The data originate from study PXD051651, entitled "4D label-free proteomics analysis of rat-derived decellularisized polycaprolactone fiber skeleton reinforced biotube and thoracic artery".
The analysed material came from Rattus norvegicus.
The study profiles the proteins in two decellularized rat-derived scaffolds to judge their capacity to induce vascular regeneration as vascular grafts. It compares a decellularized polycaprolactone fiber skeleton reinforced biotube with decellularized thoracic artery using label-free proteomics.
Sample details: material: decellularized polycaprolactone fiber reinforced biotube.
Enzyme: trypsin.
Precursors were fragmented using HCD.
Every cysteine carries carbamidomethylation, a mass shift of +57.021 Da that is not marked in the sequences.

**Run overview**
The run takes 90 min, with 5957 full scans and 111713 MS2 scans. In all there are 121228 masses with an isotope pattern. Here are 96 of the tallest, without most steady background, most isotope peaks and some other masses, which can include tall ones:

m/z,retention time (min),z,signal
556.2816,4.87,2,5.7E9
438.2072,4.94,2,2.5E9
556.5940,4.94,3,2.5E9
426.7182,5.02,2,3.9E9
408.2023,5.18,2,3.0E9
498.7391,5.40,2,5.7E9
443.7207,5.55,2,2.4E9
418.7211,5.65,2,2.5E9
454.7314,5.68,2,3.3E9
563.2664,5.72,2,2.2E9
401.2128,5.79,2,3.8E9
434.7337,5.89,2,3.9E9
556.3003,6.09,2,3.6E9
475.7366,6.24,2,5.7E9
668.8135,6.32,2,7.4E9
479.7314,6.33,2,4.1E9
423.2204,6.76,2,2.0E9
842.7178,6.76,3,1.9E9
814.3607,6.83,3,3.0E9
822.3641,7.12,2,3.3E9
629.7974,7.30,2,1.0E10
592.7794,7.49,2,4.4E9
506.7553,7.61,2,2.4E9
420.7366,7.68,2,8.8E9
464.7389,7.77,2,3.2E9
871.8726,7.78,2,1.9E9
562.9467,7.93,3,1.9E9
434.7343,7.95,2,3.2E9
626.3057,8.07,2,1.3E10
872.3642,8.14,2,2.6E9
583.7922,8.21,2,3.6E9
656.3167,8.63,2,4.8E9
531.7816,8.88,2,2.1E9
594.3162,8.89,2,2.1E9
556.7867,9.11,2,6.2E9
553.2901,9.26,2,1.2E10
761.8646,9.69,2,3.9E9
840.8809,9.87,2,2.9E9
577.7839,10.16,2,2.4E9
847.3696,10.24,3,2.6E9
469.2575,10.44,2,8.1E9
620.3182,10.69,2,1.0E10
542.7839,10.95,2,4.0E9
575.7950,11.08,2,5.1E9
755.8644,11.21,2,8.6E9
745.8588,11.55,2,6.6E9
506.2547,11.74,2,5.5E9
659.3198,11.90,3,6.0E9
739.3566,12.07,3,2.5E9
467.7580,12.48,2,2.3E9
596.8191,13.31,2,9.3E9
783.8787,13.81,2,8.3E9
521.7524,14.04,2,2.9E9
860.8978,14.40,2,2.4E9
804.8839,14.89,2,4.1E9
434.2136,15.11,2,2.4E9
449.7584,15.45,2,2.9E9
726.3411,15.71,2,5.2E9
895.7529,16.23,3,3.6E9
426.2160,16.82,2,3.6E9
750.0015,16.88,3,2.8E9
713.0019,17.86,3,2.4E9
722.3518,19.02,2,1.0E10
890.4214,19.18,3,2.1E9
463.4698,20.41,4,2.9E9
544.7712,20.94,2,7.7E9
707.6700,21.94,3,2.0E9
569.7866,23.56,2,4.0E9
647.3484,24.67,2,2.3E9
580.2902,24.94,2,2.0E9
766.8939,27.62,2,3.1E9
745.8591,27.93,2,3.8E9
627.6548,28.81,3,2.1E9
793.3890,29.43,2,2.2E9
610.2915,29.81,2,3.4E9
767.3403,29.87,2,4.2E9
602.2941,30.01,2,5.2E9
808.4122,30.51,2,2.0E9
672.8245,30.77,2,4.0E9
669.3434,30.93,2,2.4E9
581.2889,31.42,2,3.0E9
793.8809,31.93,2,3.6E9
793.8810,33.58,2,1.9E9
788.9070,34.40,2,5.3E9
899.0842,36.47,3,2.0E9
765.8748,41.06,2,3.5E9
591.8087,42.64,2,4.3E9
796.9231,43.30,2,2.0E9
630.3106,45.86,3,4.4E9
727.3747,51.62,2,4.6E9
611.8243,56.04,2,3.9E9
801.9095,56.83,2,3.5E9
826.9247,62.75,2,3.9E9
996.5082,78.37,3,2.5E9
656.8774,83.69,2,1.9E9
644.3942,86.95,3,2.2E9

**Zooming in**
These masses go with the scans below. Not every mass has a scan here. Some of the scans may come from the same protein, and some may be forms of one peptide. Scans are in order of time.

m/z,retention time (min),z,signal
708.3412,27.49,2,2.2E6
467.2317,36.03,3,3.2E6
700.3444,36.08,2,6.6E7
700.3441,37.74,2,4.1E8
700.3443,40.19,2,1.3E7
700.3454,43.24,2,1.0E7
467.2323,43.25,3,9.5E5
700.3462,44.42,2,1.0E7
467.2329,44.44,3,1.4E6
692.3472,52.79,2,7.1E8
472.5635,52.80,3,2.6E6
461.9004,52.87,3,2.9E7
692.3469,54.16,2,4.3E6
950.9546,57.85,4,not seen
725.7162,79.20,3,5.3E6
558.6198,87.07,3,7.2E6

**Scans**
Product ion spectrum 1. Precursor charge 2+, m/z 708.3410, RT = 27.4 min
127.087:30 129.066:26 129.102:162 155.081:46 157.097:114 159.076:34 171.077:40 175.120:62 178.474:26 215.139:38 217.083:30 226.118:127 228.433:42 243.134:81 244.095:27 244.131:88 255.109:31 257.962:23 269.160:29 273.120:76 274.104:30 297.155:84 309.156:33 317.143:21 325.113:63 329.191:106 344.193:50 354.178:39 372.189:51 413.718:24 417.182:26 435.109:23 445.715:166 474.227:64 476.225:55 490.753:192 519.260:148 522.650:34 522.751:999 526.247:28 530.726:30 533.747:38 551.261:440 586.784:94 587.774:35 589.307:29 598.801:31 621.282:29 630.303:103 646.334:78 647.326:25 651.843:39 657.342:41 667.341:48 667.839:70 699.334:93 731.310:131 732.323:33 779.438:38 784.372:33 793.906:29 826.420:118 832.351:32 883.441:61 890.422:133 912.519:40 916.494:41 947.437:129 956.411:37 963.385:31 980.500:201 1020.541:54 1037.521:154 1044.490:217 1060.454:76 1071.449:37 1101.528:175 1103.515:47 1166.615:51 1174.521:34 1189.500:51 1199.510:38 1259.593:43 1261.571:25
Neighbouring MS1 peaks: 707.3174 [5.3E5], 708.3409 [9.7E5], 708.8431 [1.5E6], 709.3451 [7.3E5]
Labelled peaks:
175.120,y1
329.191,y3
476.225,y4
589.307,y5
646.334,y6
890.422,y8
445.715,y8(2+)
947.437,y9
474.227,y9(2+)
1044.490,y10
522.751,y10(2+)
1101.528,y11
551.261,y11(2+)
586.784,y12(2+)
1259.593,y13
630.303,y13(2+)
157.097,b2
244.131,b3
372.189,b5
826.420,y8-CH4SO
413.718,y8-CH4SO(2+)
883.441,y9-CH4SO
980.500,y10-CH4SO
490.753,y10-CH4SO(2+)
1037.521,y11-CH4SO
519.260,y11-CH4SO(2+)
621.282,y13-H2O(2+)
226.118,b3-H2O
297.155,b4-H2O
354.178,b5-H2O
129.102,a2
344.193,a5
699.334,precursor-H2O(2+)
127.087,int(GP-CO)
129.066,int(AG)
155.081,int(GP)
159.076,int(SA)
309.156,int(GPGP)
Best match: GVSAGPGPM[Oxidation]GLM[Oxidation]GPR, firm, 99%
From: Collagen alpha-2(I) chain (Col1a2, P02466)

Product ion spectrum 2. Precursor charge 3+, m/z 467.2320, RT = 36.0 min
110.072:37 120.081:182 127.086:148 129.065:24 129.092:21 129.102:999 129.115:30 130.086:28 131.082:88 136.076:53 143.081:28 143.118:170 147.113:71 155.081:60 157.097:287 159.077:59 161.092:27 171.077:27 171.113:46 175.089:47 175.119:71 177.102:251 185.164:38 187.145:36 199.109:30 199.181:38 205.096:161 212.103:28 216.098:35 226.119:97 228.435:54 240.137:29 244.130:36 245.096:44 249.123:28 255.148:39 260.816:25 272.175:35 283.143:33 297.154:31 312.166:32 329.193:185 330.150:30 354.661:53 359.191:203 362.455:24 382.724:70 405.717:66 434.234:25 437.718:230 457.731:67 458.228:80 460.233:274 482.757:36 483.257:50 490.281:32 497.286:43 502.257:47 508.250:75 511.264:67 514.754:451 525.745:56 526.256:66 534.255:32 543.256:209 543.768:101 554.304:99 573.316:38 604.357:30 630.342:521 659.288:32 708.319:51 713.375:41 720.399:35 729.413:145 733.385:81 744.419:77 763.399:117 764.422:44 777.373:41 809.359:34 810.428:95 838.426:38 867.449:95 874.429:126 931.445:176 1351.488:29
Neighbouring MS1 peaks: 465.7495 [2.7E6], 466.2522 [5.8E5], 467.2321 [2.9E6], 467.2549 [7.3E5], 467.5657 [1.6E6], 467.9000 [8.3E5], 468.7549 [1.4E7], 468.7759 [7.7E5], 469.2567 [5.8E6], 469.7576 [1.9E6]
Relative to scan 1, this peptide measures about 15.99 Da lighter. Recurring here: scan 1's b2, b3, y1 and y3. Shifted by that mass, divided by the ion's charge: that scan's y4 to 460.233, y5 to 573.316, y6 to 630.342, y8 to 874.429, y8(2+) to 437.718.
Labelled peaks:
175.119,y1
272.175,y2
329.193,y3
460.233,y4
573.316,y5
630.342,y6
777.373,y7
874.429,y8
437.718,y8(2+)
931.445,y9
514.754,y10(2+)
543.256,y11(2+)
157.097,b2
244.130,b3
526.256,b7
255.148,y2-NH3
312.166,y3-NH3
713.375,y7-CH4SO
810.428,y8-CH4SO
405.717,y8-CH4SO(2+)
867.449,y9-CH4SO
482.757,y10-CH4SO(2+)
511.264,y11-CH4SO(2+)
226.119,b3-H2O
297.154,b4-H2O
508.250,b7-H2O
809.359,b10-H2O
129.102,a2
127.086,int(GP-CO)
129.065,int(AG)
131.082,int(SA-CO)
143.118,int(GL-CO)
155.081,int(GP)
159.077,int(SA)
171.113,int(GL)
212.103,int(GPG)
216.098,int(SAG)
245.096,int(PM[Oxidation])
129.115,Imm-R
Best match: GVSAGPGPM[Oxidation]GLMGPR, firm, 99%
From: Collagen alpha-2(I) chain (Col1a2, P02466)

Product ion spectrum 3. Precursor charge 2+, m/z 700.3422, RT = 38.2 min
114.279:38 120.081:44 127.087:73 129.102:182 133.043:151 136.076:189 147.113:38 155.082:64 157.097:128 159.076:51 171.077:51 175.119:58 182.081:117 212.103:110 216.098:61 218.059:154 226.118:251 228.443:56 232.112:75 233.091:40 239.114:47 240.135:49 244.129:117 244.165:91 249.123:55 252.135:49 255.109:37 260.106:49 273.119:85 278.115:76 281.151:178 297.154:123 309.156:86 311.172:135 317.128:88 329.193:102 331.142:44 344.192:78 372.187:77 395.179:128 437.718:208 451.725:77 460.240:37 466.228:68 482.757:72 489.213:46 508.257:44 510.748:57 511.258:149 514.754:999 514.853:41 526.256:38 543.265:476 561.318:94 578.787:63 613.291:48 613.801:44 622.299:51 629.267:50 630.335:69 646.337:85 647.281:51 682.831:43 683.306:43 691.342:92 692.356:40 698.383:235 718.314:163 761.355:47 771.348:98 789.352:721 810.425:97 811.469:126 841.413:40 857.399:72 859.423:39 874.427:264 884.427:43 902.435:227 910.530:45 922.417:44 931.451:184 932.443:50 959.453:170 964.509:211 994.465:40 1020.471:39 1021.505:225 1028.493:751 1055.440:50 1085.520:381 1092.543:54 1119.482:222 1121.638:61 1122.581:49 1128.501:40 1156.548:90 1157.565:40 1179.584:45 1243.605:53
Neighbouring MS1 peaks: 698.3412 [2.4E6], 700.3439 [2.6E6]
The same neutral mass as scan 2, in a different charge state, but 2 min later. Shared peaks include scan 2's y3, y4, y6, y8, y8(2+), y9, y10(2+) and y11(2+).
Labelled peaks:
175.119,y1
329.193,y3
460.240,y4
630.335,y6
874.427,y8
437.718,y8(2+)
931.451,y9
466.228,y9(2+)
1028.493,y10
514.754,y10(2+)
1085.520,y11
543.265,y11(2+)
1156.548,y12
578.787,y12(2+)
1243.605,y13
622.299,y13(2+)
157.097,b2
244.129,b3
372.187,b5
526.256,b7
810.425,y8-CH4SO
857.399,y8-NH3
964.509,y10-CH4SO
482.757,y10-CH4SO(2+)
613.291,y13-H2O(2+)
226.118,b3-H2O
297.154,b4-H2O
508.257,b7-H2O
129.102,a2
344.192,a5
691.342,precursor-H2O(2+)
127.087,int(GP-CO)
155.082,int(GP)
159.076,int(SA)
212.103,int(GPG)
216.098,int(SAG)
252.135,int(PGP)
309.156,int(GPGP)
Best match: GVSAGPGPM[Oxidation]GLMGPR, fair, 65%; or GVSAGPGPMGLM[Oxidation]GPR, speculative, 35%
Same sequence; the site is what is uncertain.
From: Collagen alpha-2(I) chain (Col1a2, P02466)

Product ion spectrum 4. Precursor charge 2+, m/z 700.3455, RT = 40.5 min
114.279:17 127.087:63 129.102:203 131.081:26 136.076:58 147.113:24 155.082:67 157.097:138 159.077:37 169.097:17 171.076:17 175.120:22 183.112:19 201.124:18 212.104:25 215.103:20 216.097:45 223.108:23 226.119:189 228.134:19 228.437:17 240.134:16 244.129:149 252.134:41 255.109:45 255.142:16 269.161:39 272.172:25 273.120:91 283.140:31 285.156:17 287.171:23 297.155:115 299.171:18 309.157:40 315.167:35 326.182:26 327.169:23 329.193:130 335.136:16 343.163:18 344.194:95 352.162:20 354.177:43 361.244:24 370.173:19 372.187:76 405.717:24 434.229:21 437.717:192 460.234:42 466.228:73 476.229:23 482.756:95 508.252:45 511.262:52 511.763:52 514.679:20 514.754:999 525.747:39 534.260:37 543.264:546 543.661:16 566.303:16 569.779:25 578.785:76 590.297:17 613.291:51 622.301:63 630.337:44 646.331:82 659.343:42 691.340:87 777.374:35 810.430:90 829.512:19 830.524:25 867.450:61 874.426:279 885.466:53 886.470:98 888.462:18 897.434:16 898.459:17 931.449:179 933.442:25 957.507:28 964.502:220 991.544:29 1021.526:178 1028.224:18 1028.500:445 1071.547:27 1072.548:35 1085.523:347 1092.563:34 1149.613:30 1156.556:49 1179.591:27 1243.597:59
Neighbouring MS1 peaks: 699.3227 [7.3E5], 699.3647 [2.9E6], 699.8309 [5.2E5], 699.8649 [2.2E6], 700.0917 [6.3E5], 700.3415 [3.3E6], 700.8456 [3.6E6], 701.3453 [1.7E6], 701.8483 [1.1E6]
The same neutral mass as scan 2, in a different charge state, but 5 min later. The peaks in common include that scan's y4, y6, y7, y8, y8(2+), y9, y10(2+) and y11(2+).
Labelled peaks:
175.120,y1
272.172,y2
329.193,y3
460.234,y4
630.337,y6
777.374,y7
874.426,y8
437.717,y8(2+)
931.449,y9
466.228,y9(2+)
1028.500,y10
514.754,y10(2+)
1085.523,y11
543.264,y11(2+)
1156.556,y12
578.785,y12(2+)
1243.597,y13
622.301,y13(2+)
157.097,b2
244.129,b3
315.167,b4
372.187,b5
255.142,y2-NH3
810.430,y8-CH4SO
405.717,y8-CH4SO(2+)
867.450,y9-CH4SO
434.229,y9-CH4SO(2+)
964.502,y10-CH4SO
482.756,y10-CH4SO(2+)
1021.526,y11-CH4SO
511.262,y11-CH4SO(2+)
1092.563,y12-CH4SO
1179.591,y13-CH4SO
590.297,y13-CH4SO(2+)
613.291,y13-H2O(2+)
226.119,b3-H2O
297.155,b4-H2O
354.177,b5-H2O
508.252,b7-H2O
129.102,a2
287.171,a4
344.194,a5
691.340,precursor-H2O(2+)
127.087,int(GP-CO)
131.081,int(SA-CO)
155.082,int(GP)
159.077,int(SA)
212.104,int(GPG)
216.097,int(SAG)
252.134,int(PGP)
283.140,int(AGPG)
309.157,int(GPGP)
511.763,y11-CH4SO(2+) isotope
Best match: GVSAGPGPM[Oxidation]GLMGPR, fair, 80%; or GVSAGPGPMGLM[Oxidation]GPR, speculative, 15%
Same sequence; the site is what is uncertain.
From: Collagen alpha-2(I) chain (Col1a2, P02466)

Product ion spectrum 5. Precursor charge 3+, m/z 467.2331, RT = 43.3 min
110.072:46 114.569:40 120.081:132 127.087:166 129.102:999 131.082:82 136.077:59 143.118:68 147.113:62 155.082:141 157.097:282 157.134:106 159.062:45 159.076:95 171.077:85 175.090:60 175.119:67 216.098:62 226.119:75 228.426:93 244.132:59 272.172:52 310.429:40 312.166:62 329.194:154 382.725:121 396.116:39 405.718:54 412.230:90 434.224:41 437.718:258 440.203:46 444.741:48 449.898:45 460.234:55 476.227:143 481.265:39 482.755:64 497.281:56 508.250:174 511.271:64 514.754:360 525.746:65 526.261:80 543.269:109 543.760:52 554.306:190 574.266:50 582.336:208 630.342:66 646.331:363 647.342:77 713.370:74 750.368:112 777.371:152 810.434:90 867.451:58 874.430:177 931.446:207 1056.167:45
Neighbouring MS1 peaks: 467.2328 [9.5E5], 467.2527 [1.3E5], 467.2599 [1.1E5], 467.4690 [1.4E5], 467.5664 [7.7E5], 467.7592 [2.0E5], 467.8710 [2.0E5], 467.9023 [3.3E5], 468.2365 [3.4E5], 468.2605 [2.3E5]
Same precursor as scan 2, but 7 min later. A modification may sit on another residue here, which would move the fragments between the two sites. Recurring here: that scan's y2, y3, y7, y8, y8(2+), y9, y10(2+) and y11(2+).
Labelled peaks:
175.119,y1
272.172,y2
329.194,y3
476.227,y4
646.331,y6
777.371,y7
874.430,y8
437.718,y8(2+)
931.446,y9
514.754,y10(2+)
543.269,y11(2+)
157.097,b2
244.132,b3
526.261,b7
312.166,y3-NH3
412.230,y4-CH4SO
582.336,y6-CH4SO
810.434,y8-CH4SO
405.718,y8-CH4SO(2+)
867.451,y9-CH4SO
482.755,y10-CH4SO(2+)
226.119,b3-H2O
508.250,b7-H2O
129.102,a2
127.087,int(GP-CO)
131.082,int(SA-CO)
155.082,int(GP)
159.076,int(SA)
216.098,int(SAG)
Best match: GVSAGPGPMGLM[Oxidation]GPR, good, 95%
From: Collagen alpha-2(I) chain (Col1a2, P02466)

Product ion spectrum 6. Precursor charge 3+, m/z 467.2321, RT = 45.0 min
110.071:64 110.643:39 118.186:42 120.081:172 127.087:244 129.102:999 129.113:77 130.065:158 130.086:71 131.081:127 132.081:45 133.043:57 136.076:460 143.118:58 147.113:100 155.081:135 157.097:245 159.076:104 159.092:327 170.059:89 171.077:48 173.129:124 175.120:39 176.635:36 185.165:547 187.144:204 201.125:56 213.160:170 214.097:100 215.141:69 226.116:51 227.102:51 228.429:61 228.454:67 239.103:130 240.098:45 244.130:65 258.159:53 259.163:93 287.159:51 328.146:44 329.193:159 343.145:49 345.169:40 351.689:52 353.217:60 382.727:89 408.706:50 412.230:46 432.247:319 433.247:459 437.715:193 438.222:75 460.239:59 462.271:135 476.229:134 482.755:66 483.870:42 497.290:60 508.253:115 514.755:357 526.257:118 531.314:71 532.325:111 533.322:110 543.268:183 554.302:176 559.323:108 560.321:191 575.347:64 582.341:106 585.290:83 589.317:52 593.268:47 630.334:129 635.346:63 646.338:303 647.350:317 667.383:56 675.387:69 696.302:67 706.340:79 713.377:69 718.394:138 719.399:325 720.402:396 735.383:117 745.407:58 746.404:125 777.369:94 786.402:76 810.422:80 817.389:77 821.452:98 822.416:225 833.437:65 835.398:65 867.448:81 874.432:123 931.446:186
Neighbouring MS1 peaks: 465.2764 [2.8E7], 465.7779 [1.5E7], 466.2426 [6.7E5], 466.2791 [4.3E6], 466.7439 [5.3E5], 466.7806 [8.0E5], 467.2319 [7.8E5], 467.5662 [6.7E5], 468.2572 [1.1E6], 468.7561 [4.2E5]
Same precursor as scan 2, but 9 min later. A modification may sit on another residue here, which would move the fragments between the two sites. Recurring here: that scan's y1, y3, y7, y8, y8(2+), y9, y10(2+) and y11(2+).
Labelled peaks:
175.120,y1
329.193,y3
476.229,y4
589.317,y5
646.338,y6
777.369,y7
874.432,y8
437.715,y8(2+)
931.446,y9
514.755,y10(2+)
543.268,y11(2+)
157.097,b2
244.130,b3
526.257,b7
412.230,y4-CH4SO
582.341,y6-CH4SO
713.377,y7-CH4SO
867.448,y9-CH4SO
482.755,y10-CH4SO(2+)
226.116,b3-H2O
508.253,b7-H2O
129.102,a2
343.145,int(GPMG)
129.113,Imm-R
Best match: GVSAGPGPMGLM[Oxidation]GPR, firm, 99%
From: Collagen alpha-2(I) chain (Col1a2, P02466)

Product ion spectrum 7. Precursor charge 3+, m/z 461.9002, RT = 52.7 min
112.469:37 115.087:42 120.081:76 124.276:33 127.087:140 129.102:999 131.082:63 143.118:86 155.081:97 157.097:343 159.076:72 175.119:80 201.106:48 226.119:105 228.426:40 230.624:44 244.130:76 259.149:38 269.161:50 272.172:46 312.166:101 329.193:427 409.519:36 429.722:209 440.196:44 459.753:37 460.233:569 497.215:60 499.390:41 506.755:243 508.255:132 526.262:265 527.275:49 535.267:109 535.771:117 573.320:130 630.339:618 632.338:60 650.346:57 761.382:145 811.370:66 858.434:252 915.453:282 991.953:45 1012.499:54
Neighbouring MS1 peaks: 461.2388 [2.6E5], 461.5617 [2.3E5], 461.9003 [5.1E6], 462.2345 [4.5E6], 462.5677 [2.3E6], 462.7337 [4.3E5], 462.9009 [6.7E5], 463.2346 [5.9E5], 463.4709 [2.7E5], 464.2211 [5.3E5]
Relative to scan 2, the neutral mass is about 16.00 Da lighter. The peaks in common include scan 2's b3, b7, y1, y2, y3, y4, y5 and y6. Moved by the same mass, divided by the ion's charge: scan 2's y7 to 761.382, y8 to 858.434, y8(2+) to 429.722, y9 to 915.453, y10(2+) to 506.755.
Labelled peaks:
175.119,y1
272.172,y2
329.193,y3
460.233,y4
230.624,y4(2+)
573.320,y5
630.339,y6
761.382,y7
858.434,y8
429.722,y8(2+)
915.453,y9
1012.499,y10
506.755,y10(2+)
535.267,y11(2+)
157.097,b2
244.130,b3
526.262,b7
811.370,b10
312.166,y3-NH3
226.119,b3-H2O
508.255,b7-H2O
129.102,a2
127.087,int(GP-CO)
131.082,int(SA-CO)
155.081,int(GP)
159.076,int(SA)
440.196,int(PGPMG)
535.771,y11(2+) isotope
Best match: GVSAGPGPMGLMGPR, firm, 99%
From: Collagen alpha-2(I) chain (Col1a2, P02466)

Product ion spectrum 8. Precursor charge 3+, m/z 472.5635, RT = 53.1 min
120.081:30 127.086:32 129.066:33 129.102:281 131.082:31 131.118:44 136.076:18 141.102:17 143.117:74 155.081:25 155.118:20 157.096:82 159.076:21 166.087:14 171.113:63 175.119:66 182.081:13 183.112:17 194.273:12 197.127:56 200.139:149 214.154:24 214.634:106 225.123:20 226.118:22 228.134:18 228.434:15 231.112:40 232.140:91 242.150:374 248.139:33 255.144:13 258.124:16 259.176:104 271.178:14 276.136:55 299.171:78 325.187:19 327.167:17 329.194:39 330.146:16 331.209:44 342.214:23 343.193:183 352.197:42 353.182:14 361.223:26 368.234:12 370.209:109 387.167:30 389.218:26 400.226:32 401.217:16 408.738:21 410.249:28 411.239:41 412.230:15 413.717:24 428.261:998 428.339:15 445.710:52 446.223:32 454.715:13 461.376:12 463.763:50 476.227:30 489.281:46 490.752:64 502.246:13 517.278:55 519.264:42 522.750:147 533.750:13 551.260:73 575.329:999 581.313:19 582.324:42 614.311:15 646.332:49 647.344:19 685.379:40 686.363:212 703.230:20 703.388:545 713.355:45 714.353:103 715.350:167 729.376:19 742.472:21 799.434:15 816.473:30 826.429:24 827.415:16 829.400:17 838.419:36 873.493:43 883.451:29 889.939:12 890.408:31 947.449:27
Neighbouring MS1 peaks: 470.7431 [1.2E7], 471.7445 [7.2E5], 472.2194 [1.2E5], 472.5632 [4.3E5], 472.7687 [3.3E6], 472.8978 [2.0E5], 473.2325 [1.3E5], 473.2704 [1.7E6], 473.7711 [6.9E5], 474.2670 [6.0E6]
Same neutral mass as scan 1, in a different charge state, but 26 min later. Shared peaks include that scan's y3, y4, y6, y8, y8(2+), y9, y10(2+) and y11(2+).
Labelled peaks:
175.119,y1
329.194,y3
476.227,y4
646.332,y6
890.408,y8
445.710,y8(2+)
947.449,y9
522.750,y10(2+)
551.260,y11(2+)
157.096,b2
255.144,y2-NH3
412.230,y4-CH4SO
413.717,y8-CH4SO(2+)
490.752,y10-CH4SO(2+)
519.264,y11-CH4SO(2+)
226.118,b3-H2O
129.102,a2
Best match: GVSAGPGPM[Oxidation]GLM[Oxidation]GPR, good, 90%
From: Collagen alpha-2(I) chain (Col1a2, P02466)

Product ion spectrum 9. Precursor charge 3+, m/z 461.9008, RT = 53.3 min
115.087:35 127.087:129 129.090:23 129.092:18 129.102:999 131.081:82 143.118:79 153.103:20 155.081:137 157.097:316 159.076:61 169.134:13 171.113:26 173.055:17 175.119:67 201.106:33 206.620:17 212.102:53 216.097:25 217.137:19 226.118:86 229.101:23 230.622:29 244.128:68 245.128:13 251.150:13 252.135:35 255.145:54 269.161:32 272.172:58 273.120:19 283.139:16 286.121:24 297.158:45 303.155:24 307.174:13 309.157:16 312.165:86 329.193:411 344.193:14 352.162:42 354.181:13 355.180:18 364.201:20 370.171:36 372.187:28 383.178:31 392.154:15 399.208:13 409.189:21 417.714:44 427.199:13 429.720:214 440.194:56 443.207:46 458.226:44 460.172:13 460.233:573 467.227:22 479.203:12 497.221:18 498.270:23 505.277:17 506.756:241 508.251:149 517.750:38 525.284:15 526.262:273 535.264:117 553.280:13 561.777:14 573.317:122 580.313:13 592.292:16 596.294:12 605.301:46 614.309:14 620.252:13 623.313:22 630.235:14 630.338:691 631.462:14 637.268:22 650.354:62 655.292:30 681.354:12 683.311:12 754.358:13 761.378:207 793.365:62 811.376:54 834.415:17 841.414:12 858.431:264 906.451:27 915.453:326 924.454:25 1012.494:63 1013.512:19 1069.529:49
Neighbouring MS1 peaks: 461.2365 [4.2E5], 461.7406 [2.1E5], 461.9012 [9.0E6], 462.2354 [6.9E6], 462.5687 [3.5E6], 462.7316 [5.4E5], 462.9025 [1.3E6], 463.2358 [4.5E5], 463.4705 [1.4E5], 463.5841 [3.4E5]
The same precursor as scan 7. Shared peaks include that scan's y5, y6, y7, y8, y8(2+), y9, y10(2+) and y11(2+).
Labelled peaks:
175.119,y1
272.172,y2
329.193,y3
460.233,y4
230.622,y4(2+)
573.317,y5
630.338,y6
761.378,y7
858.431,y8
429.720,y8(2+)
915.453,y9
458.226,y9(2+)
506.756,y10(2+)
1069.529,y11
535.264,y11(2+)
157.097,b2
244.128,b3
372.187,b5
526.262,b7
623.313,b8
754.358,b9
811.376,b10
924.454,b11
255.145,y2-NH3
312.165,y3-NH3
443.207,y4-NH3
841.414,y8-NH3
226.118,b3-H2O
297.158,b4-H2O
354.181,b5-H2O
508.251,b7-H2O
605.301,b8-H2O
793.365,b10-H2O
906.451,b11-H2O
129.102,a2
344.193,a5
498.270,a7
127.087,int(GP-CO)
131.081,int(SA-CO)
143.118,int(GL-CO)
155.081,int(GP)
159.076,int(SA)
171.113,int(GL)
201.106,int(PM-CO)
212.102,int(GPG)
216.097,int(SAG)
229.101,int(PM)
252.135,int(PGP)
283.139,int(AGPG)
286.121,int(GPM)
309.157,int(GPGP)
399.208,int(PMGL)
440.194,int(PGPMG)
553.280,int(PGPMGL)
Best match: GVSAGPGPMGLMGPR, firm, 99%
From: Collagen alpha-2(I) chain (Col1a2, P02466)

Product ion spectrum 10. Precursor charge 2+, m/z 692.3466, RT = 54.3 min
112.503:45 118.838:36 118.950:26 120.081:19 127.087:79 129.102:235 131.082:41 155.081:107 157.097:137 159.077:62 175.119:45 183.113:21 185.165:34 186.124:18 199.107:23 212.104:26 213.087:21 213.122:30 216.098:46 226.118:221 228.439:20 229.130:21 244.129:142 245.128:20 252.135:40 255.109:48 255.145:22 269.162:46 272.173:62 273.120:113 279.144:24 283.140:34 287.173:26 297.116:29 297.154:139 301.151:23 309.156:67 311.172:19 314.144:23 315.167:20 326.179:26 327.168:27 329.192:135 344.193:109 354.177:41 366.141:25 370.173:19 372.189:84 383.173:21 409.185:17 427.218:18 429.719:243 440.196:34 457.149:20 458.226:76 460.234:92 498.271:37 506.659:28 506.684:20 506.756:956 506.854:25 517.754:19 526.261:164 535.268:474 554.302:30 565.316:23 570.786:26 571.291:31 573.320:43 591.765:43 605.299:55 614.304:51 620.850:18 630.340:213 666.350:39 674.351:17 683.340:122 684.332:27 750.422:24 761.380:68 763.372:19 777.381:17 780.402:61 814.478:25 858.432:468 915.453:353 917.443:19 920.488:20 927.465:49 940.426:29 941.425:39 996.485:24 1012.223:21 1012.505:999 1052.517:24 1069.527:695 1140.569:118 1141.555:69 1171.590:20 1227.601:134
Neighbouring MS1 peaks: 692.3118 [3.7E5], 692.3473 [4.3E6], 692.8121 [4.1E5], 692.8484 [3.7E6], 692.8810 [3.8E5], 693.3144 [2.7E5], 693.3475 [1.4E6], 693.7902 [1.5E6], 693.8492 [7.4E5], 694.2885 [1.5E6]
Same neutral mass as scan 7, at another charge, but 2 min later. The peaks in common include that scan's y6, y7, y8, y8(2+), y9, y10, y10(2+) and y11(2+).
Labelled peaks:
175.119,y1
272.173,y2
329.192,y3
460.234,y4
573.320,y5
630.340,y6
761.380,y7
858.432,y8
429.719,y8(2+)
915.453,y9
458.226,y9(2+)
1012.505,y10
506.756,y10(2+)
1069.527,y11
535.268,y11(2+)
1140.569,y12
570.786,y12(2+)
1227.601,y13
614.304,y13(2+)
157.097,b2
244.129,b3
315.167,b4
372.189,b5
526.261,b7
255.145,y2-NH3
226.118,b3-H2O
297.154,b4-H2O
354.177,b5-H2O
605.299,b8-H2O
129.102,a2
287.173,a4
344.193,a5
683.340,precursor-H2O(2+)
127.087,int(GP-CO)
131.082,int(SA-CO)
155.081,int(GP)
159.077,int(SA)
212.104,int(GPG)
216.098,int(SAG)
252.135,int(PGP)
283.140,int(AGPG)
309.156,int(GPGP)
383.173,int(PGPM)
440.196,int(PGPMG)
571.291,y12(2+) isotope
Best match: GVSAGPGPMGLMGPR, firm, 99%
From: Collagen alpha-2(I) chain (Col1a2, P02466)

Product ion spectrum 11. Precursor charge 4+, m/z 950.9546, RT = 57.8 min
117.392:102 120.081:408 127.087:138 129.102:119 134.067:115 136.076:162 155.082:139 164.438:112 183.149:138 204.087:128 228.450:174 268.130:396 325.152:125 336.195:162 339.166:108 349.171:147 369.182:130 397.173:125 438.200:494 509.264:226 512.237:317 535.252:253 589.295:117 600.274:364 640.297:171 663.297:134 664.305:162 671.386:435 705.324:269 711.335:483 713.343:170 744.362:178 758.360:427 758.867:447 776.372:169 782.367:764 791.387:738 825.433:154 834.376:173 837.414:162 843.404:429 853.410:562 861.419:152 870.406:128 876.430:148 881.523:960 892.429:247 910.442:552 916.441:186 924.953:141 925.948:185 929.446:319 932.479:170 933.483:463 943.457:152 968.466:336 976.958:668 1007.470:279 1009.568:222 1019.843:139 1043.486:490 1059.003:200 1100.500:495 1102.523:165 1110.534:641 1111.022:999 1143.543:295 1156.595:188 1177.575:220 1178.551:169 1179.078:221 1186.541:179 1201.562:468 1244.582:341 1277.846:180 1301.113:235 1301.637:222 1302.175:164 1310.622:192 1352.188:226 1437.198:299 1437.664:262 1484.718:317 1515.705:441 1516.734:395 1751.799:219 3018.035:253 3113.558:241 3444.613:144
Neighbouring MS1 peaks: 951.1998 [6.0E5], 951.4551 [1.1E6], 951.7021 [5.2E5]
Labelled peaks:
349.171,y3
512.237,y4
640.297,y5
711.335,y6
782.367,y7
929.446,y8
1043.486,y9
1100.500,y10
1201.562,y11
1484.718,y14
791.387,y15(2+)
1751.799,y17
876.430,y17(2+)
924.953,y18(2+)
1143.543,y23(2+)
1179.078,y24(2+)
600.274,b6
853.410,b9
910.442,b10
1177.575,b13
589.295,b13(2+)
1515.705,b17
758.360,b17(2+)
843.404,b19(2+)
976.958,b22(2+)
1110.534,b25(2+)
129.102,y1-H2O
916.441,y18-NH3(2+)
1437.198,y30-H2O(2+)
1437.664,y30-NH3(2+)
892.429,b10-H2O
1102.523,b12-H2O
834.376,b19-H2O(2+)
968.466,b22-NH3(2+)
127.087,int(GP-CO)
155.082,int(GP)
268.130,int(GPP[Oxidation])
325.152,int(GPP[Oxidation]G)
339.166,int(P[Oxidation]PGA)
369.182,int(VDGP)
438.200,int(P[Oxidation]GP[Oxidation]PG)
535.252,int(PP[Oxidation]GP[Oxidation]PG)
120.081,Imm-F
136.076,Imm-Y
758.867,b17(2+) isotope
Best match: GRDGVDGPVGPP[Oxidation]GP[Oxidation]PGAP[Oxidation]GP[Oxidation]PGPP[Oxidation]GPP[Oxidation]GLTGNFAAQYSDK, speculative, 25%; or GRDGVDGPVGP[Oxidation]PGPP[Oxidation]GAP[Oxidation]GP[Oxidation]PGPP[Oxidation]GPP[Oxidation]GLTGNFAAQYSDK, speculative, 25%; or GRDGVDGPVGP[Oxidation]PGP[Oxidation]PGAP[Oxidation]GPP[Oxidation]GPP[Oxidation]GPP[Oxidation]GLTGNFAAQYSDK, speculative, 25%
Same sequence; the site is what is uncertain.
From: Collagen alpha-2(I) chain (Col1a2, P02466), if the peptide is right

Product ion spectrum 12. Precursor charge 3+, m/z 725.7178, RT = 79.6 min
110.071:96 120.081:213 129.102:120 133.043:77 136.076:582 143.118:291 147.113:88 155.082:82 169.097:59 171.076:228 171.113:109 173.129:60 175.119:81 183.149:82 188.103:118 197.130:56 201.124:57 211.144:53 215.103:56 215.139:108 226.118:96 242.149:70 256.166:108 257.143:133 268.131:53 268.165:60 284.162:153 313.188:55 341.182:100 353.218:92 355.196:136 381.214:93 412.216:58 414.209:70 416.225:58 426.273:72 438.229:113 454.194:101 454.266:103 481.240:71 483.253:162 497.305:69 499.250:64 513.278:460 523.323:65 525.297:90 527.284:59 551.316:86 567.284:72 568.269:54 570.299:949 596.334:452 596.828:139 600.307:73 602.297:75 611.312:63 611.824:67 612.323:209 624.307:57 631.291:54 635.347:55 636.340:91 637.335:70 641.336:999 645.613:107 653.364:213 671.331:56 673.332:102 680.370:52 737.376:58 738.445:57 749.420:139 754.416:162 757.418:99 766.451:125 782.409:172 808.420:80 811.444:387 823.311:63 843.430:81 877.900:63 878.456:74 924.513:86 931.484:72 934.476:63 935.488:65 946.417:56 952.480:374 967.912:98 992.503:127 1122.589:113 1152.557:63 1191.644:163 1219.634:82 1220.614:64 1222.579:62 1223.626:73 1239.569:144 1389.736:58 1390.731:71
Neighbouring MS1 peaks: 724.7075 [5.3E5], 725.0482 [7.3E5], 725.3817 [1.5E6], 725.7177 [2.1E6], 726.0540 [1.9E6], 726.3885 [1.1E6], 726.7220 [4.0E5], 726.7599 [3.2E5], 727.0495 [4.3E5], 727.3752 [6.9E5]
Labelled peaks: -
Best match: none found

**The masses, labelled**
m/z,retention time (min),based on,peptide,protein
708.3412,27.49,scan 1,GVSAGPGPM[Oxidation]GLM[Oxidation]GPR,Col1a2
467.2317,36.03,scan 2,GVSAGPGPM[Oxidation]GLMGPR,Col1a2
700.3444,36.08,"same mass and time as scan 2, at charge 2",GVSAGPGPM[Oxidation]GLMGPR,Col1a2
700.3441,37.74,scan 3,GVSAGPGPM[Oxidation]GLMGPR (site uncertain),Col1a2
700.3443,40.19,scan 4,GVSAGPGPM[Oxidation]GLMGPR (site uncertain),Col1a2
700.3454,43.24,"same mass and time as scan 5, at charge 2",GVSAGPGPMGLM[Oxidation]GPR,Col1a2
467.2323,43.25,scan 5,GVSAGPGPMGLM[Oxidation]GPR,Col1a2
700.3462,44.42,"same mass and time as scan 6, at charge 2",GVSAGPGPMGLM[Oxidation]GPR,Col1a2
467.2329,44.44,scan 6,GVSAGPGPMGLM[Oxidation]GPR,Col1a2
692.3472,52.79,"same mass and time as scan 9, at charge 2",GVSAGPGPMGLMGPR,Col1a2
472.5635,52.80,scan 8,GVSAGPGPM[Oxidation]GLM[Oxidation]GPR,Col1a2
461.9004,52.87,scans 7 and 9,GVSAGPGPMGLMGPR,Col1a2
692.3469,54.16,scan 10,GVSAGPGPMGLMGPR,Col1a2
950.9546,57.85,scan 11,GRDGVDGPVGPP[Oxidation]GP[Oxidation]PGAP[Oxidation]GP[Oxidation]PGPP[Oxidation]GPP[Oxidation]GLTGNFAAQYSDK (only a guess),"Col1a2, if the peptide is right"
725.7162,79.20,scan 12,unassigned,-
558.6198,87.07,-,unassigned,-